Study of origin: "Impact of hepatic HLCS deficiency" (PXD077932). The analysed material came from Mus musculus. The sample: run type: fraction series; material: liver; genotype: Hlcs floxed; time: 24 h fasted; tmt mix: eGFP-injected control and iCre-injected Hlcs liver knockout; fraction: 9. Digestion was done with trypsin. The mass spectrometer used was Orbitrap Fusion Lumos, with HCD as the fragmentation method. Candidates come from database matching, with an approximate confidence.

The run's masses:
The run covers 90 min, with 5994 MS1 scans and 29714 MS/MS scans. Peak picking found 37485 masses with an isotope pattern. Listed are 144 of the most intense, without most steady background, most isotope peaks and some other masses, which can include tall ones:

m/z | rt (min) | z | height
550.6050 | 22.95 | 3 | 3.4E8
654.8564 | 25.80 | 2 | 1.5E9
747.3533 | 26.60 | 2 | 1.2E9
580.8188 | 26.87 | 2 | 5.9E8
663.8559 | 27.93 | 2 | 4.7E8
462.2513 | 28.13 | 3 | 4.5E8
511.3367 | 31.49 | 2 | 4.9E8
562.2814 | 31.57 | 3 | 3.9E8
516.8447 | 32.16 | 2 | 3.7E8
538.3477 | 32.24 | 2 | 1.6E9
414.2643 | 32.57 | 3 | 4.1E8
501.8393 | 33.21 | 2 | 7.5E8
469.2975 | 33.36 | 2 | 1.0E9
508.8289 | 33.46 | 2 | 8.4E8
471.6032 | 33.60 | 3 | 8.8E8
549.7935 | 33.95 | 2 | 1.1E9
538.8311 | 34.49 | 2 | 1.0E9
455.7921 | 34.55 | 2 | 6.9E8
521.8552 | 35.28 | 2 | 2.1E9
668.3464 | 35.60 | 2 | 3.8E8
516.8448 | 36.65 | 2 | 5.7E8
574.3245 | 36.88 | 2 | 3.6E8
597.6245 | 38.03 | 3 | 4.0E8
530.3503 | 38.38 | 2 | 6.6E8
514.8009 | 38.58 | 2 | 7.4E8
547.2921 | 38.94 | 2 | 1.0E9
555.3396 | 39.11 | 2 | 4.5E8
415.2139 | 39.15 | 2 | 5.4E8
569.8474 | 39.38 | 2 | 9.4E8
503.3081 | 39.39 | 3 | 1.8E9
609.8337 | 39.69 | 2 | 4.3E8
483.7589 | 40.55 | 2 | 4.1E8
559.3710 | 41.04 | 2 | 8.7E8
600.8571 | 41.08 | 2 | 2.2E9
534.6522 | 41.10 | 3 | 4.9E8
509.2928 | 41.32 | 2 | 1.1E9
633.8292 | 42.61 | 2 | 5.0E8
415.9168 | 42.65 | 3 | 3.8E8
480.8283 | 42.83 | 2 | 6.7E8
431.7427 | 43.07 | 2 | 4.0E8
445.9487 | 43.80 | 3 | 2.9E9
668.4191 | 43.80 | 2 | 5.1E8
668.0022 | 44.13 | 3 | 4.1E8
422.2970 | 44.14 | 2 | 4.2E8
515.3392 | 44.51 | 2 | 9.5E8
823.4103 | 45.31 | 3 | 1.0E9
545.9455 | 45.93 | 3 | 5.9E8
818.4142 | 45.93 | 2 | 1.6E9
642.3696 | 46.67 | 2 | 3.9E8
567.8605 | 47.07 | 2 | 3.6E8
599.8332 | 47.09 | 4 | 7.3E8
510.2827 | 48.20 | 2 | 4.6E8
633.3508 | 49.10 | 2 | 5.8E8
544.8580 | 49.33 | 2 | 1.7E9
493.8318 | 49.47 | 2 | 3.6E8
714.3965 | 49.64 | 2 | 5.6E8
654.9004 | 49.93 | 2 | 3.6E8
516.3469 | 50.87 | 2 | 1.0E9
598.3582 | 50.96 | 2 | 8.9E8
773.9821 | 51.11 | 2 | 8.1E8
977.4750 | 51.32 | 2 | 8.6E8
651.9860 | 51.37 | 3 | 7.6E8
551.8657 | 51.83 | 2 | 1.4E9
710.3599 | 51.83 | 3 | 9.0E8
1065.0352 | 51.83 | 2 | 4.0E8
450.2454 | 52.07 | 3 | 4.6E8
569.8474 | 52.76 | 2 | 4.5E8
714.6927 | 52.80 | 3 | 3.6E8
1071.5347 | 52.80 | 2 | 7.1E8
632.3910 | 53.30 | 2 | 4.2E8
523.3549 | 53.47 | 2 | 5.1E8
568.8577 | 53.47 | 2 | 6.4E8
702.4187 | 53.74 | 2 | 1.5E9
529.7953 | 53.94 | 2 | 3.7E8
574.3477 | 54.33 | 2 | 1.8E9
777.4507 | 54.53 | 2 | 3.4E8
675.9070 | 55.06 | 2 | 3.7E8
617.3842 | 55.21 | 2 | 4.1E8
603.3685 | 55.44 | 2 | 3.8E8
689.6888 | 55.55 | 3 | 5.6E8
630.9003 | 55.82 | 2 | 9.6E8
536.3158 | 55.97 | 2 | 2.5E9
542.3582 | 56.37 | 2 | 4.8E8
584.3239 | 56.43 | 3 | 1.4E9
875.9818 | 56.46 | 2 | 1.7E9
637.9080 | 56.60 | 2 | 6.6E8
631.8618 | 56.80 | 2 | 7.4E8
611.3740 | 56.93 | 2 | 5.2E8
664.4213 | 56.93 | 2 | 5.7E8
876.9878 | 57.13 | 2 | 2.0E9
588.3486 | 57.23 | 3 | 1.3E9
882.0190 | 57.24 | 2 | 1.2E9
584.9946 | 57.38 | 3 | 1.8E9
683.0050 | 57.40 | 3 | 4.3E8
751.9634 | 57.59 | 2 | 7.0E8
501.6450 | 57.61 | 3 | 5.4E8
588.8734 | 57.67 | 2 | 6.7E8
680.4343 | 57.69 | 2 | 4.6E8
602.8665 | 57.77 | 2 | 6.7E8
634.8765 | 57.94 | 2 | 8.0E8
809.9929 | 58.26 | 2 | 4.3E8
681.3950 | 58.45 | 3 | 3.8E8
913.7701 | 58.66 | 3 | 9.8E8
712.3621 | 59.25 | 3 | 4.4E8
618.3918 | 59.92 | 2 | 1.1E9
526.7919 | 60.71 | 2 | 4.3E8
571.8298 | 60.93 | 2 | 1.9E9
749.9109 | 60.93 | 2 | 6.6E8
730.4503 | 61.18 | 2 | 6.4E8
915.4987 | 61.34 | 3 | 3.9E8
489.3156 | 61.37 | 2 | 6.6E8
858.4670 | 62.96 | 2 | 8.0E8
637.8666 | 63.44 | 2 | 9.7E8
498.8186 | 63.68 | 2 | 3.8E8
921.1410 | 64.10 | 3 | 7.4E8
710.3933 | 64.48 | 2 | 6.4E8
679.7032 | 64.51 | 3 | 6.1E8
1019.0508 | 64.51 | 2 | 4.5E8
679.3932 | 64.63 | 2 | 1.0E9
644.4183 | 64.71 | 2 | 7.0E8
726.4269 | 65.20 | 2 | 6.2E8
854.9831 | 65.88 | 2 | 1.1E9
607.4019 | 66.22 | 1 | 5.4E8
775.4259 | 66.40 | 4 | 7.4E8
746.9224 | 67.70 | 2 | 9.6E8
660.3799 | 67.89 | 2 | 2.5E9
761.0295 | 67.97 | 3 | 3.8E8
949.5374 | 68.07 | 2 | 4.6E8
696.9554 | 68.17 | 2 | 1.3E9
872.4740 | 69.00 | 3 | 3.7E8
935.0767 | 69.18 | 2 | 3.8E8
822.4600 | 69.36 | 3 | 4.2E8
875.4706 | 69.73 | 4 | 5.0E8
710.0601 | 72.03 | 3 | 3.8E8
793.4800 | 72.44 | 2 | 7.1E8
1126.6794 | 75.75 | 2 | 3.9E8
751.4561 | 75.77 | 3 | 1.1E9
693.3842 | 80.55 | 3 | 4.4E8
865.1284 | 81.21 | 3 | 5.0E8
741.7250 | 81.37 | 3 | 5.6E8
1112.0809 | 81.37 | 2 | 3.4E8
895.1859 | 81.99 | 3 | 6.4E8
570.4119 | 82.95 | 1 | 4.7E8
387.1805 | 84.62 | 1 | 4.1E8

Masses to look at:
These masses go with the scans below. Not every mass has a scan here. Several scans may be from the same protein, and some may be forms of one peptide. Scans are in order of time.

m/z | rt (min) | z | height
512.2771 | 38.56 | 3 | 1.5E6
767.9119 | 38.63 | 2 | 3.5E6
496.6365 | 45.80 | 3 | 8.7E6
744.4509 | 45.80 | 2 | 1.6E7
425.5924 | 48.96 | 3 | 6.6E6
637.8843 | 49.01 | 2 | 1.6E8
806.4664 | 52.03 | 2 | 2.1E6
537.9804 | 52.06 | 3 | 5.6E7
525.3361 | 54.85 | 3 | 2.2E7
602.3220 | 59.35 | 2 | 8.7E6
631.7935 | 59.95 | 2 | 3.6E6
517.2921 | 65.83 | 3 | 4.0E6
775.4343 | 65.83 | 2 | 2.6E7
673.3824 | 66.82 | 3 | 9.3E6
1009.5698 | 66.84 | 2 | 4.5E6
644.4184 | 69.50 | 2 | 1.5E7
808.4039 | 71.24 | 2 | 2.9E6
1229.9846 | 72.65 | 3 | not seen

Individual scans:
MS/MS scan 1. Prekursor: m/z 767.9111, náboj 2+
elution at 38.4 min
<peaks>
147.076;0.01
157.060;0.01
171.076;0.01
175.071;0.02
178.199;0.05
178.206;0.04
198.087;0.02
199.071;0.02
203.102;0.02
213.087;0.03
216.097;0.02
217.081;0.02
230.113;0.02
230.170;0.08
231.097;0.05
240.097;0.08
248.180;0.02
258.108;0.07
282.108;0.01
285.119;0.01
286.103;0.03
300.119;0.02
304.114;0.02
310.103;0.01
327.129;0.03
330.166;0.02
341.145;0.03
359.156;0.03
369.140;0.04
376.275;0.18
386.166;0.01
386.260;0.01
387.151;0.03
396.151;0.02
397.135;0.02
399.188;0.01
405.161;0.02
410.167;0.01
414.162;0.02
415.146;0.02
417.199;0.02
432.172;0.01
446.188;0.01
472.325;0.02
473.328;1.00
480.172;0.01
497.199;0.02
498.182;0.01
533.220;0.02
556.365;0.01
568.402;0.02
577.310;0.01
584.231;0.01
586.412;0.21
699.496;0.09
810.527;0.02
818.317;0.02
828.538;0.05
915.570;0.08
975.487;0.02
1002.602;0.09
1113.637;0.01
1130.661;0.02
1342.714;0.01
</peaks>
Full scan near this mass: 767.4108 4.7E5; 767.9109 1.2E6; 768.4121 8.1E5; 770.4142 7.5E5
Peptide: SSTEQSSEILPK[+229.1629]
Probability: 0.99
From: Rab proteins geranylgeranyltransferase component A 1 (Chm, Q9QXG2)
Peaks accounted for: a2 (147.076), b2-H2O (157.060), b2 (175.071), internal-QS-H2O (198.087), internal-SE-H2O (199.071), internal-TE-CO (203.102), internal-TE-H2O (213.087), internal-QS (216.097), internal-SE (217.081), intact tag (230.170), internal-TE (231.097), b3-H2O (258.108), internal-SSE-H2O (286.103), internal-SSE (304.114), internal-SEI (330.166), internal-TEQ-H2O (341.145), internal-TEQ (359.156), y1 (376.275), b4-H2O (387.151), b4 (405.161), internal-SSEI (417.199), internal-EQSS (432.172), internal-STEQ (446.188), y2 (473.328), b5 (533.220), y3-H2O (568.402), y3 (586.412), y4 (699.496), y5-H2O (810.527), b8-H2O (818.317), y5 (828.538), y6 (915.570), y7 (1002.602), y8-NH3 (1113.637), y8 (1130.661)

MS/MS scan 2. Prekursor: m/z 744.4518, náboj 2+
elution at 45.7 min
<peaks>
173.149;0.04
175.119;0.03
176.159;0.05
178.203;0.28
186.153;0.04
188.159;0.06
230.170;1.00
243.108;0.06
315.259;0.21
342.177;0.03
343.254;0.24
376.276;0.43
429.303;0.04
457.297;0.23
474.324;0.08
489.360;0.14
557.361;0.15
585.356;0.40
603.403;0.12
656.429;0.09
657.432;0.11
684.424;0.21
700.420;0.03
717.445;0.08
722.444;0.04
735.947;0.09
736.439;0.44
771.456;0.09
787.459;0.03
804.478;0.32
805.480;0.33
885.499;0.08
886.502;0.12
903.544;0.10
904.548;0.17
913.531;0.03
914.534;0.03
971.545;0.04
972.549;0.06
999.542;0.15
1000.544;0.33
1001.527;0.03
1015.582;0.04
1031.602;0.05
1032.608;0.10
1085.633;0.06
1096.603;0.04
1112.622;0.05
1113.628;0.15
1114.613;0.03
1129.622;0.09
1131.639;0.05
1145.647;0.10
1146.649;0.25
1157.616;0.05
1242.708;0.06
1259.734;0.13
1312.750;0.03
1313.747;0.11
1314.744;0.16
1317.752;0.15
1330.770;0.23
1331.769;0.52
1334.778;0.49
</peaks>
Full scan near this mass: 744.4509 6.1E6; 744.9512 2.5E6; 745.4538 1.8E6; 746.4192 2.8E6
Peptide: [+229.1629]-LNQVSNNIK[+229.1629]
Probability: 0.99
From: Very-long-chain 3-oxoacyl-CoA reductase (Hsd17b12, O70503)
Peaks accounted for: intact tag (230.170), a1 (315.259), internal-NQV (342.177), b1 (343.254), y1 (376.276), a2 (429.303), b2 (457.297), y2 (489.360), a3 (557.361), b3 (585.356), y3 (603.403), a4 (656.429), b4 (684.424), y4-NH3 (700.420), y4 (717.445), b5 (771.456), y5 (804.478), y5 13C (805.480), b6 (885.499), y6 (903.544), a7 (971.545), b7 (999.542), y7 (1031.602), b8 (1112.622), y8 (1145.647)

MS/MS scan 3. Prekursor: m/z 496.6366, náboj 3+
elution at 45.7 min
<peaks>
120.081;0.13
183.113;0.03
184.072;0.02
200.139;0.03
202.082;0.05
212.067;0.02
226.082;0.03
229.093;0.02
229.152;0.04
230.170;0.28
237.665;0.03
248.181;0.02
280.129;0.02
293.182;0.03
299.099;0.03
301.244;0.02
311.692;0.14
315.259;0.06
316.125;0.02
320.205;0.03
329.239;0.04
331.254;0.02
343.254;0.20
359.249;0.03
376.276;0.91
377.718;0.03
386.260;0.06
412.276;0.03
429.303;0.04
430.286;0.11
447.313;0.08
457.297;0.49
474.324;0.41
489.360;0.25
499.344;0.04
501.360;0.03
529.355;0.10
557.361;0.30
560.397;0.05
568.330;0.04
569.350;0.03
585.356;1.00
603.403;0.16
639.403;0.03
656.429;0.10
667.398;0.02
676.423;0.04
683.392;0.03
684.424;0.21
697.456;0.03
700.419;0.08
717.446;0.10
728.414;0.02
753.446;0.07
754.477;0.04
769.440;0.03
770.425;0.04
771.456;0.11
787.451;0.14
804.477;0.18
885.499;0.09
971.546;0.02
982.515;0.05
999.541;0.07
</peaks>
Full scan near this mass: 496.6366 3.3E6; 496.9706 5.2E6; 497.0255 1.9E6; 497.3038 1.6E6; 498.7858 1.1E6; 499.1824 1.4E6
Same neutral mass as scan 2, in a different charge state and at about the same time. The peaks in common include scan 2's b5, b6, b7, y1, y2, y3, y4 and y5.
Peptide: [+229.1629]-LNQVSNNIK[+229.1629]
Probability: 0.99
From: Very-long-chain 3-oxoacyl-CoA reductase (Hsd17b12, O70503)
Peaks accounted for: internal-SN-H2O (184.072), internal-SN (202.082), internal-NN (229.093), intact tag (230.170), a1 (315.259), internal-SNN (316.125), b1 (343.254), y1-NH3 (359.249), y1 (376.276), a2 (429.303), b2 (457.297), y2 (489.360), a3 (557.361), b3-NH3 (568.330), b3 (585.356), y3 (603.403), a4 (656.429), b4-NH3 (667.398), b4 (684.424), y4-NH3 (700.419), y4 (717.446), b5-H2O (753.446), b5 (771.456), y5-NH3 (787.451), y5 (804.477), b6 (885.499), a7 (971.546), b7-NH3 (982.515), b7 (999.541)
Likely interfering peptide: [+229.1629]-VTVFAEGC[+57.0215]HGHLAK[+229.1629] (4+), giving b2 (430.286), y2 (447.313), b3 (529.355), y3 (560.397), b4 (676.423), y4 (697.456), y5 (754.477)

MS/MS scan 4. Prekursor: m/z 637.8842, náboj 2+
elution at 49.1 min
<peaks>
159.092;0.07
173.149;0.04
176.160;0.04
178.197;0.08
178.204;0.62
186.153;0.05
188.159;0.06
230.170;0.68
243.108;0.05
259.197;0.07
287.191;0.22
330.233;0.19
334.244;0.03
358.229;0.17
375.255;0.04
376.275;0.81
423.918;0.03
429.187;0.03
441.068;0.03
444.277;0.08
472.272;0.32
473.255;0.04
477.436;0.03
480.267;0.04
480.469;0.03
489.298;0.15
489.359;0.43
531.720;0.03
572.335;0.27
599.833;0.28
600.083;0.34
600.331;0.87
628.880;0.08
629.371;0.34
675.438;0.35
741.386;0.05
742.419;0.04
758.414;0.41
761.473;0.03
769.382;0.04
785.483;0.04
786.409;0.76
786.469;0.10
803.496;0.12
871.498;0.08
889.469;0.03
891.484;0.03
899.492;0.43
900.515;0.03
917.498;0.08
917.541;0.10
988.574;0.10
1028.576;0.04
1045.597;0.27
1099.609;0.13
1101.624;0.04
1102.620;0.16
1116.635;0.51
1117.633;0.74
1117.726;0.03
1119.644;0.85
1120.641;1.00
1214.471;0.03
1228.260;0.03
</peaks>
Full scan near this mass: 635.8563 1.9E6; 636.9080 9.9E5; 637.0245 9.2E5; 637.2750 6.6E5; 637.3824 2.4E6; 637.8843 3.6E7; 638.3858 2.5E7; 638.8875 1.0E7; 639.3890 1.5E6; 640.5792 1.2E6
Peptide: [+229.1629]-GANQWIK[+229.1629]
Probability: 0.99
From: Pyruvate dehydrogenase E1 component subunit alpha, somatic form, mitochondrial (Pdha1, P35486)
Peaks accounted for: immonium W (159.092), intact tag (230.170), internal-NQ (243.108), a1 (259.197), b1 (287.191), a2 (330.233), b2 (358.229), y1 (376.275), internal-NQW (429.187), a3 (444.277), b3 (472.272), y2 (489.359), a4 (572.335), b4 (600.331), prec-H2O 2+ (628.880), prec-NH3 2+ (629.371), y3 (675.438), a5 (758.414), b5-NH3 (769.382), y4-H2O (785.483), b5 (786.409), y4-NH3 (786.469), y4 (803.496), a6 (871.498), b6 (899.492), y5-NH3 (900.515), y5 (917.541), y6 (988.574)

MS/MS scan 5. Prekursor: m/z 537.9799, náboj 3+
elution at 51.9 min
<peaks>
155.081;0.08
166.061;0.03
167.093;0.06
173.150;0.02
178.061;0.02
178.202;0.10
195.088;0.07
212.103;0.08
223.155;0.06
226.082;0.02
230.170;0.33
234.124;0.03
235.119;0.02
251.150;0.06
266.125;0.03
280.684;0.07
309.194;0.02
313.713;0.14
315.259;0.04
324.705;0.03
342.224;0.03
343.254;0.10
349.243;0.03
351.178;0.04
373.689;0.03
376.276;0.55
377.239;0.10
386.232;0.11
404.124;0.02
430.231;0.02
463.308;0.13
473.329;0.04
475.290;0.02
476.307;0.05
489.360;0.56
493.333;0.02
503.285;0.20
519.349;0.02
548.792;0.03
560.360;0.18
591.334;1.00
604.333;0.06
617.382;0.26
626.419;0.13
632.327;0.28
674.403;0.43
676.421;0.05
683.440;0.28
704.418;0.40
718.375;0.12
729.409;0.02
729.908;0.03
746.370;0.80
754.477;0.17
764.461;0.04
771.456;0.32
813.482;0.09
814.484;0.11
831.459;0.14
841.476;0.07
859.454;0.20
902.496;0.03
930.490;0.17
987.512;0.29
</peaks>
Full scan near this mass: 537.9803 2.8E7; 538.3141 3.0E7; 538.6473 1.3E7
Peptide: [+229.1629]-FVDLHPGGPSK[+229.1629]
Probability: 0.99
From: Sulfite oxidase, mitochondrial (Suox, Q8R086)
Peaks accounted for: internal-PG (155.081), internal-PGG (212.103), y2-H2O 2+ (223.155), intact tag (230.170), internal-HP (235.119), internal-LH (251.150), y3 2+ (280.684), y4 2+ (309.194), a1 (349.243), y1 (376.276), b1 (377.239), y6 2+ (386.232), y2 (463.308), b2 (476.307), y3 (560.360), b3 (591.334), y4 (617.382), y5 (674.403), a4 (676.421), b4 (704.418), y6 (771.456), a5 (813.482), b5 (841.476)

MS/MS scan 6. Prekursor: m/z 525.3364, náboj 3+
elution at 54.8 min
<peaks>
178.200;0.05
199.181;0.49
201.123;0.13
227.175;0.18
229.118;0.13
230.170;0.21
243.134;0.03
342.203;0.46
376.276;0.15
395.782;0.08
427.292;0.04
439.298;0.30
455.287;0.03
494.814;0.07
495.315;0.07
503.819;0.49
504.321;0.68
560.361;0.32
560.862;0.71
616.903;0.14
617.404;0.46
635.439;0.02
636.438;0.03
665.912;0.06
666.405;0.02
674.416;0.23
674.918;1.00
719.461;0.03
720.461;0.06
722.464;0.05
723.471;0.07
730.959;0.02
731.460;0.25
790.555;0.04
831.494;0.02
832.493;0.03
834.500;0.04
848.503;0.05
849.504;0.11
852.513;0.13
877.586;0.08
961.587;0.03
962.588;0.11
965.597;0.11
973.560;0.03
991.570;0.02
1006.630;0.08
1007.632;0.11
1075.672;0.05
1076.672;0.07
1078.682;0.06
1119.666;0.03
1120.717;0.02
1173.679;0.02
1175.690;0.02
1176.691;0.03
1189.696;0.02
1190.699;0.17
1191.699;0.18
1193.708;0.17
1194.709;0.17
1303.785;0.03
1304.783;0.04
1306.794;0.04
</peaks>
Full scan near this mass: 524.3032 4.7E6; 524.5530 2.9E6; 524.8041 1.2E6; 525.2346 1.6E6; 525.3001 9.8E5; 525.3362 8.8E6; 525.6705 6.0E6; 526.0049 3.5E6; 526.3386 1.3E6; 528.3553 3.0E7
Peptide: ILDLIESGK[+229.1629]K[+229.1629]
Probability: 0.99
From: Aldehyde dehydrogenase 1A1 (Aldh1a1, P24549)
Peaks accounted for: a2 (199.181), b2 (227.175), intact tag (230.170), b3 (342.203), y1 (376.276), y3 2+ (395.782), a4 (427.292), y4 2+ (439.298), b4 (455.287), y5-H2O 2+ (494.814), y5-H2O 2+ 13C (495.315), y5 2+ (503.819), y6 2+ (560.361), y7 2+ (616.903), y8 2+ (674.416), y9 2+ (730.959), y3 (790.555), y4 (877.586), y5 (1006.630)

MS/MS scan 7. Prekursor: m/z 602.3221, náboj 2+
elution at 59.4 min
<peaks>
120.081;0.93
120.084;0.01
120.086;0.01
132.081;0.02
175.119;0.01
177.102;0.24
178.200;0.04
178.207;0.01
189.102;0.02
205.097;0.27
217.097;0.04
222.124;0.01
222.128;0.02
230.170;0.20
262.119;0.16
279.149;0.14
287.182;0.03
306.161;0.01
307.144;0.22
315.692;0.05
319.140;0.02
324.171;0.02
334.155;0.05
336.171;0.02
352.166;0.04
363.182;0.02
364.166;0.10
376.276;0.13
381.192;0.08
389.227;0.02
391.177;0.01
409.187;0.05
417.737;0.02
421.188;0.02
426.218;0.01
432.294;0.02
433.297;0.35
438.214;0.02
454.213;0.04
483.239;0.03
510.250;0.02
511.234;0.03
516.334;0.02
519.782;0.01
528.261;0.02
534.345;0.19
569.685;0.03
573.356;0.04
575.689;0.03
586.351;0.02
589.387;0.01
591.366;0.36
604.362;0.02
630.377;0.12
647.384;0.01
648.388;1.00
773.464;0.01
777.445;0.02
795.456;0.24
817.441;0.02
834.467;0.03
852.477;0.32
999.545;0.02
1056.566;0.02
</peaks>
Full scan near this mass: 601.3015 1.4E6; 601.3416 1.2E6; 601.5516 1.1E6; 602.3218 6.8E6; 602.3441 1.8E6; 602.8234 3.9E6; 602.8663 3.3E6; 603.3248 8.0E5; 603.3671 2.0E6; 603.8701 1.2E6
Peptide: FGFGFGGTGK[+229.1629]
Probability: 0.99
From: ATP-dependent RNA helicase DDX1 (Ddx1, Q91VR5)
Peaks accounted for: immonium F (120.081), a2 (177.102), b2 (205.097), intact tag (230.170), internal-GFG (262.119), y5-H2O 2+ (315.692), internal-GFGG (319.140), a3 (324.171), b3-H2O (334.155), b3 (352.166), y1 (376.276), a4 (381.192), y6-H2O 2+ (389.227), b4-H2O (391.177), b4 (409.187), y7-H2O 2+ (417.737), y2 (433.297), y3-H2O (516.334), y9-H2O 2+ (519.782), y3 (534.345), y4-H2O (573.356), y4 (591.366), y5-H2O (630.377), y5 (648.388), y6-H2O (777.445), y6 (795.456), y7-H2O (834.467), y7 (852.477), y8 (999.545), y9 (1056.566)

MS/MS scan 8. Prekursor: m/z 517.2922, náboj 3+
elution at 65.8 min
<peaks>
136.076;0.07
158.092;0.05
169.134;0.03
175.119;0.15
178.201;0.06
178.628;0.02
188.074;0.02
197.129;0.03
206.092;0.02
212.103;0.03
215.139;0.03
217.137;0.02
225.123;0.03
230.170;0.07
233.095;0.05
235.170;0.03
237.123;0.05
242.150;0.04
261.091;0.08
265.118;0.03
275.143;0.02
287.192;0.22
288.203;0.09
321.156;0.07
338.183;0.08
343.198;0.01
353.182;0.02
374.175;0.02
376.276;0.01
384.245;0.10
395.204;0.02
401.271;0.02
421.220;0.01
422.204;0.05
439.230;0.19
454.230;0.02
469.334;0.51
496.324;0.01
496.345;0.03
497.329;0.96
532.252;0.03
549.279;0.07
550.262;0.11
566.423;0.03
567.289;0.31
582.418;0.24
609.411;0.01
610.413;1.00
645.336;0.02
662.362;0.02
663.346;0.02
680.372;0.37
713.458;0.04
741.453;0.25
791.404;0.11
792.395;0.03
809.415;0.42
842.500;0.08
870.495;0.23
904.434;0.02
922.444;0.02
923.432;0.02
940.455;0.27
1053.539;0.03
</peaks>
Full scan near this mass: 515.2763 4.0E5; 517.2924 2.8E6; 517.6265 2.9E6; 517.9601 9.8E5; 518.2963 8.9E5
Peptide: [+229.1629]-GPILMELQTYR
Probability: 0.99
From: Pyruvate dehydrogenase E1 component subunit alpha, somatic form, mitochondrial (Pdha1, P35486)
Peaks accounted for: immonium Y (136.076), y1-NH3 (158.092), y1 (175.119), intact tag (230.170), internal-ME-CO (233.095), internal-TY-CO (237.123), internal-LQ (242.150), internal-ME (261.091), internal-TY (265.118), y4-H2O 2+ (275.143), b1 (287.192), y2-NH3 (321.156), y2 (338.183), internal-LQT (343.198), internal-LME (374.175), b2 (384.245), y3-H2O (421.220), y3-NH3 (422.204), y3 (439.230), a3 (469.334), b3 (497.329), y4-H2O (549.279), y4-NH3 (550.262), y4 (567.289), a4 (582.418), b4 (610.413), y5-H2O (662.362), y5-NH3 (663.346), y5 (680.372), a5 (713.458), b5 (741.453), y6-H2O (791.404), y6-NH3 (792.395), y6 (809.415), a6 (842.500), b6 (870.495), y7-H2O (922.444), y7-NH3 (923.432), y7 (940.455), y8 (1053.539)

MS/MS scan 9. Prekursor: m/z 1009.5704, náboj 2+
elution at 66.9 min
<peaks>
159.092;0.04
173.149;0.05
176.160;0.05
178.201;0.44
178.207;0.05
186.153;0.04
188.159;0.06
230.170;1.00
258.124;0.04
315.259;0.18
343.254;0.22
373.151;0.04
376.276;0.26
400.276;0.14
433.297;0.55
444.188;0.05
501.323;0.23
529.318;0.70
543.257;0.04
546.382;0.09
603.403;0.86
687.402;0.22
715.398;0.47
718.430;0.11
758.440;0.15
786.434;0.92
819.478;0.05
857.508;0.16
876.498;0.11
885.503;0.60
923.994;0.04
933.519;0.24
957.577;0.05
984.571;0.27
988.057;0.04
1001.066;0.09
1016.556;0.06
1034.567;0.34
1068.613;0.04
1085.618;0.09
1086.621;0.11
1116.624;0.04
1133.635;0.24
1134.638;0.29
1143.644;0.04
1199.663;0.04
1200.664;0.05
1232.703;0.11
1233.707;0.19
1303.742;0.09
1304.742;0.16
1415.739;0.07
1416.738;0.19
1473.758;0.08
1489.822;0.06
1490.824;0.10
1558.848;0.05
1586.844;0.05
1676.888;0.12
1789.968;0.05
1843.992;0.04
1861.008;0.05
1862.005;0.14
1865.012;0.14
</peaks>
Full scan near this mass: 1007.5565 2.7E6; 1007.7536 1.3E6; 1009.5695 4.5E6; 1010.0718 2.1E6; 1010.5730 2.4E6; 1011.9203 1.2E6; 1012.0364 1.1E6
Peptide: [+229.1629]-LGEWAVVTGGTDGIGK[+229.1629]
Probability: 0.99
From: Very-long-chain 3-oxoacyl-CoA reductase (Hsd17b12, O70503)
Peaks accounted for: immonium W (159.092), intact tag (230.170), internal-WA (258.124), a1 (315.259), b1 (343.254), internal-GEW (373.151), y1 (376.276), b2 (400.276), y2 (433.297), internal-GEWA (444.188), a3 (501.323), b3 (529.318), y3 (546.382), y4 (603.403), a4 (687.402), b4 (715.398), y5 (718.430), a5 (758.440), b5 (786.434), y6 (819.478), a6 (857.508), y7 (876.498), b6 (885.503), y8 (933.519), b7 (984.571), y9-H2O (1016.556), y9 (1034.567), b8 (1085.618), b8 13C (1086.621), y10 (1133.635), y10 13C (1134.638), b10 (1199.663), b10 13C (1200.664), y11 (1232.703), y12 (1303.742), b12 (1415.739), y13 (1489.822), y13 13C (1490.824)

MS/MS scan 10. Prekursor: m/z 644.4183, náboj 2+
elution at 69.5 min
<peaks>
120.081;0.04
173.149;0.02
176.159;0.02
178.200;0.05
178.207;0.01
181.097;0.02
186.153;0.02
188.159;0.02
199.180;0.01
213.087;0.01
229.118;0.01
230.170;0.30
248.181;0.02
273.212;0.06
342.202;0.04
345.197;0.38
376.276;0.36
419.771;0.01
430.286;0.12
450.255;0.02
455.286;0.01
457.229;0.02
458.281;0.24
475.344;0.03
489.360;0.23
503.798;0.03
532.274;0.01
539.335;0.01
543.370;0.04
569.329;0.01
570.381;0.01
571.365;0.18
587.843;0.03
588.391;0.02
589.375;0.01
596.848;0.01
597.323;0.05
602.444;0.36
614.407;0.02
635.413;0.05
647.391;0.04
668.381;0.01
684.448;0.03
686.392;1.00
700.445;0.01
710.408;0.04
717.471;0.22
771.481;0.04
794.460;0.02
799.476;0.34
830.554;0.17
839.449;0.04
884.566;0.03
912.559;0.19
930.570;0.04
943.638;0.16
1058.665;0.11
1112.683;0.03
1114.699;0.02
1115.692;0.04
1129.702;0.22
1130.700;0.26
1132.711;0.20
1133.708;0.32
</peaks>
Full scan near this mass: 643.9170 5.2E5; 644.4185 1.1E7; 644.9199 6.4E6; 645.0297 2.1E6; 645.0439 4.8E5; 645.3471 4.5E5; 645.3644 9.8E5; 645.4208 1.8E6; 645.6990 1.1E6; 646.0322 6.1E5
Peptide: [+229.1629]-DLLDIIK[+229.1629]
Probability: 0.70
Lower-ranked matches: [+229.1629]-DIIDIIK[+229.1629], probability 0.05; [+229.1629]-DILDLLK[+229.1629], probability 0.05; [+229.1629]-DLLDLIK[+229.1629], probability 0.05
From: Small ribosomal subunit protein mS31 (Mrps31, Q61733) (or a close relative)
Peaks accounted for (best match): internal-LD (229.118), intact tag (230.170), internal-LLD (342.202), b1 (345.197), y1 (376.276), a2 (430.286), internal-LLDI (455.286), b2 (458.281), y2 (489.360), a3 (543.370), b3 (571.365), y3 (602.444), prec-H2O 2+ (635.413), b4-H2O (668.381), b4 (686.392), y4-NH3 (700.445), y4 (717.471), a5 (771.481), b5 (799.476), y5 (830.554), a6 (884.566), b6 (912.559), y6 (943.638)

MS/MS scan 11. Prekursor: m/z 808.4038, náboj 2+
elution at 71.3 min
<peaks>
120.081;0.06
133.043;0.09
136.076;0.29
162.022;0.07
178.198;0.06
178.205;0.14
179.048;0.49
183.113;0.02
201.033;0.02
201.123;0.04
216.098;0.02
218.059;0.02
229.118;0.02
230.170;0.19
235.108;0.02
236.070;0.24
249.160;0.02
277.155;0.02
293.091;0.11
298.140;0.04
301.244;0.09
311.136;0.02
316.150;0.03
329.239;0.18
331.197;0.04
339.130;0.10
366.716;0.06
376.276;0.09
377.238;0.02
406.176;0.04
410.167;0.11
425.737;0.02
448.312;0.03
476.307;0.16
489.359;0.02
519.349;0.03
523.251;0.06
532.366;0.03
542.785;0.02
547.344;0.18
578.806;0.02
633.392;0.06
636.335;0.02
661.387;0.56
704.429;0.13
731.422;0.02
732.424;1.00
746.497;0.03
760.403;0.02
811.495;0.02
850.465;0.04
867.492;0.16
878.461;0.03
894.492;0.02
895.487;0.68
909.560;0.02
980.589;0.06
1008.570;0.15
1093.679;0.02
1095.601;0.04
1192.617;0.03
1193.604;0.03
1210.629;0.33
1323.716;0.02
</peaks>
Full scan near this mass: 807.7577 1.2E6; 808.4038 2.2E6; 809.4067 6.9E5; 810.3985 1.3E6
Peptide: [+229.1629]-VFANAYLSDLGGC[+57.0215]
Probability: 0.99
From: Aldehyde dehydrogenase 1A1 (Aldh1a1, P24549)
Peaks accounted for: immonium F (120.081), immonium C(cam) (133.043), immonium Y (136.076), y1 (179.048), internal-LS-H2O (183.113), internal-LS (201.123), y2-H2O (218.059), internal-DL (229.118), intact tag (230.170), internal-AY (235.108), y2 (236.070), internal-YL-CO (249.160), internal-YL (277.155), y3 (293.091), internal-LSD-H2O (298.140), a1 (301.244), internal-LSD (316.150), b1 (329.239), y4 (406.176), a2 (448.312), b2 (476.307), a3 (519.349), b3 (547.344), a4 (633.392), b4 (661.387), a5 (704.429), b5 (732.424), a6 (867.492), b6-NH3 (878.461), b6 (895.487), b7 (1008.570), b8 (1095.601), b9-H2O (1192.617), b9-NH3 (1193.604), b9 (1210.629), b10 (1323.716)

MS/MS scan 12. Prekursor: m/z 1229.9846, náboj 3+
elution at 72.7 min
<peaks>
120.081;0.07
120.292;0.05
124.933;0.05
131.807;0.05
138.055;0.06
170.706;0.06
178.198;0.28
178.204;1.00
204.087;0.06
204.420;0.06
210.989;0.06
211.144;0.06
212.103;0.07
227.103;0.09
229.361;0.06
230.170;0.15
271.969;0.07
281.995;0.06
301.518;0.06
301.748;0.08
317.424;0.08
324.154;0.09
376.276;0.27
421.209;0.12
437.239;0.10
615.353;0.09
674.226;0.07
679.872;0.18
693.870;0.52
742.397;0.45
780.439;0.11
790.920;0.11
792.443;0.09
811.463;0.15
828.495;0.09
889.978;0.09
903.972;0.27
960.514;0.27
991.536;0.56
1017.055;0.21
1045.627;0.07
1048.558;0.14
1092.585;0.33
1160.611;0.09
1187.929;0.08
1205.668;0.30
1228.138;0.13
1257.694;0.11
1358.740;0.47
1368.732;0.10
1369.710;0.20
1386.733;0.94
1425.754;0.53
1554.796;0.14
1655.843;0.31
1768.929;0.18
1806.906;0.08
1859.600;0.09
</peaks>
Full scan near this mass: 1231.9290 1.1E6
Peptide: [+229.1629]-INSQRPFNAEPPPELLTEGYITPNPIFFTR
Probability: 0.99
From: Sulfite oxidase, mitochondrial (Suox, Q8R086)
Peaks accounted for: immonium F (120.081), internal-PI (211.144), internal-PN (212.103), internal-EP (227.103), intact tag (230.170), internal-EPP (324.154), internal-EPPP (421.209), internal-PPEL (437.239), b10 2+ (693.870), b11 2+ (742.397), y6 (780.439), b12 2+ (790.920), b5-NH3 (811.463), b5 (828.495), b14 2+ (903.972), b15 2+ (960.514), y8 (991.536), b16 2+ (1017.055), y9 (1092.585), b19 2+ (1160.611), y10 (1205.668), b9 (1257.694), a10 (1358.740), y11 (1368.732), b10-NH3 (1369.710), b10 (1386.733), y12 (1425.754), y13 (1554.796), y14 (1655.843), y15 (1768.929)

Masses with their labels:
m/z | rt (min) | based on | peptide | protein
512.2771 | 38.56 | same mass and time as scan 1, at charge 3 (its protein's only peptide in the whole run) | SSTEQSSEILPK[+229.1629] | Chm (rests on one peptide)
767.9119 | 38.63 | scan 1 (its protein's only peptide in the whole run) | SSTEQSSEILPK[+229.1629] | Chm (rests on one peptide)
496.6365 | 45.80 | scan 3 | [+229.1629]-LNQVSNNIK[+229.1629] | Hsd17b12
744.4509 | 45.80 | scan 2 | [+229.1629]-LNQVSNNIK[+229.1629] | Hsd17b12
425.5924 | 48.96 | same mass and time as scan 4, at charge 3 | [+229.1629]-GANQWIK[+229.1629] | Pdha1
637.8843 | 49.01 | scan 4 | [+229.1629]-GANQWIK[+229.1629] | Pdha1
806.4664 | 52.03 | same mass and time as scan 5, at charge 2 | [+229.1629]-FVDLHPGGPSK[+229.1629] | Suox
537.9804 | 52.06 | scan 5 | [+229.1629]-FVDLHPGGPSK[+229.1629] | Suox
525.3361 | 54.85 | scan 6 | ILDLIESGK[+229.1629]K[+229.1629] | Aldh1a1
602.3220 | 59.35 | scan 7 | FGFGFGGTGK[+229.1629] | Ddx1
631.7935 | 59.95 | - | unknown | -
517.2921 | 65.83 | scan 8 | [+229.1629]-GPILMELQTYR | Pdha1
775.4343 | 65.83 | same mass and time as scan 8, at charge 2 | [+229.1629]-GPILMELQTYR | Pdha1
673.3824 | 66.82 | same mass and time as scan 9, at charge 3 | [+229.1629]-LGEWAVVTGGTDGIGK[+229.1629] | Hsd17b12
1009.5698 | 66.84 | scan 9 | [+229.1629]-LGEWAVVTGGTDGIGK[+229.1629] | Hsd17b12
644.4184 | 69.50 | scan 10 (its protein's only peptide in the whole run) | [+229.1629]-DLLDIIK[+229.1629] (I or L uncertain) | Mrps31 (or a close relative) (rests on one peptide)
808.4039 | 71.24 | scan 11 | [+229.1629]-VFANAYLSDLGGC[+57.0215] | Aldh1a1
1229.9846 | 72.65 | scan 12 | [+229.1629]-INSQRPFNAEPPPELLTEGYITPNPIFFTR | Suox

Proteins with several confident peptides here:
- Scans 2, 3 and 9: 2 peptides of Very-long-chain 3-oxoacyl-CoA reductase (Hsd17b12, O70503). These scans cover residues 49-64 and 87-95 of its 312 residues.
- Scans 4 and 8: 2 peptides of Pyruvate dehydrogenase E1 component subunit alpha, somatic form, mitochondrial (Pdha1, P35486). These scans cover residues 278-288 and 379-385 of its 390 residues.
- Scans 5 and 12: 2 peptides of Sulfite oxidase, mitochondrial (Suox, Q8R086). These scans cover residues 115-125 and 189-218 of its 546 residues.
- Scans 6 and 11: 2 peptides of Aldehyde dehydrogenase 1A1 (Aldh1a1, P24549). These scans cover residues 114-126 and 354-363 of its 501 residues.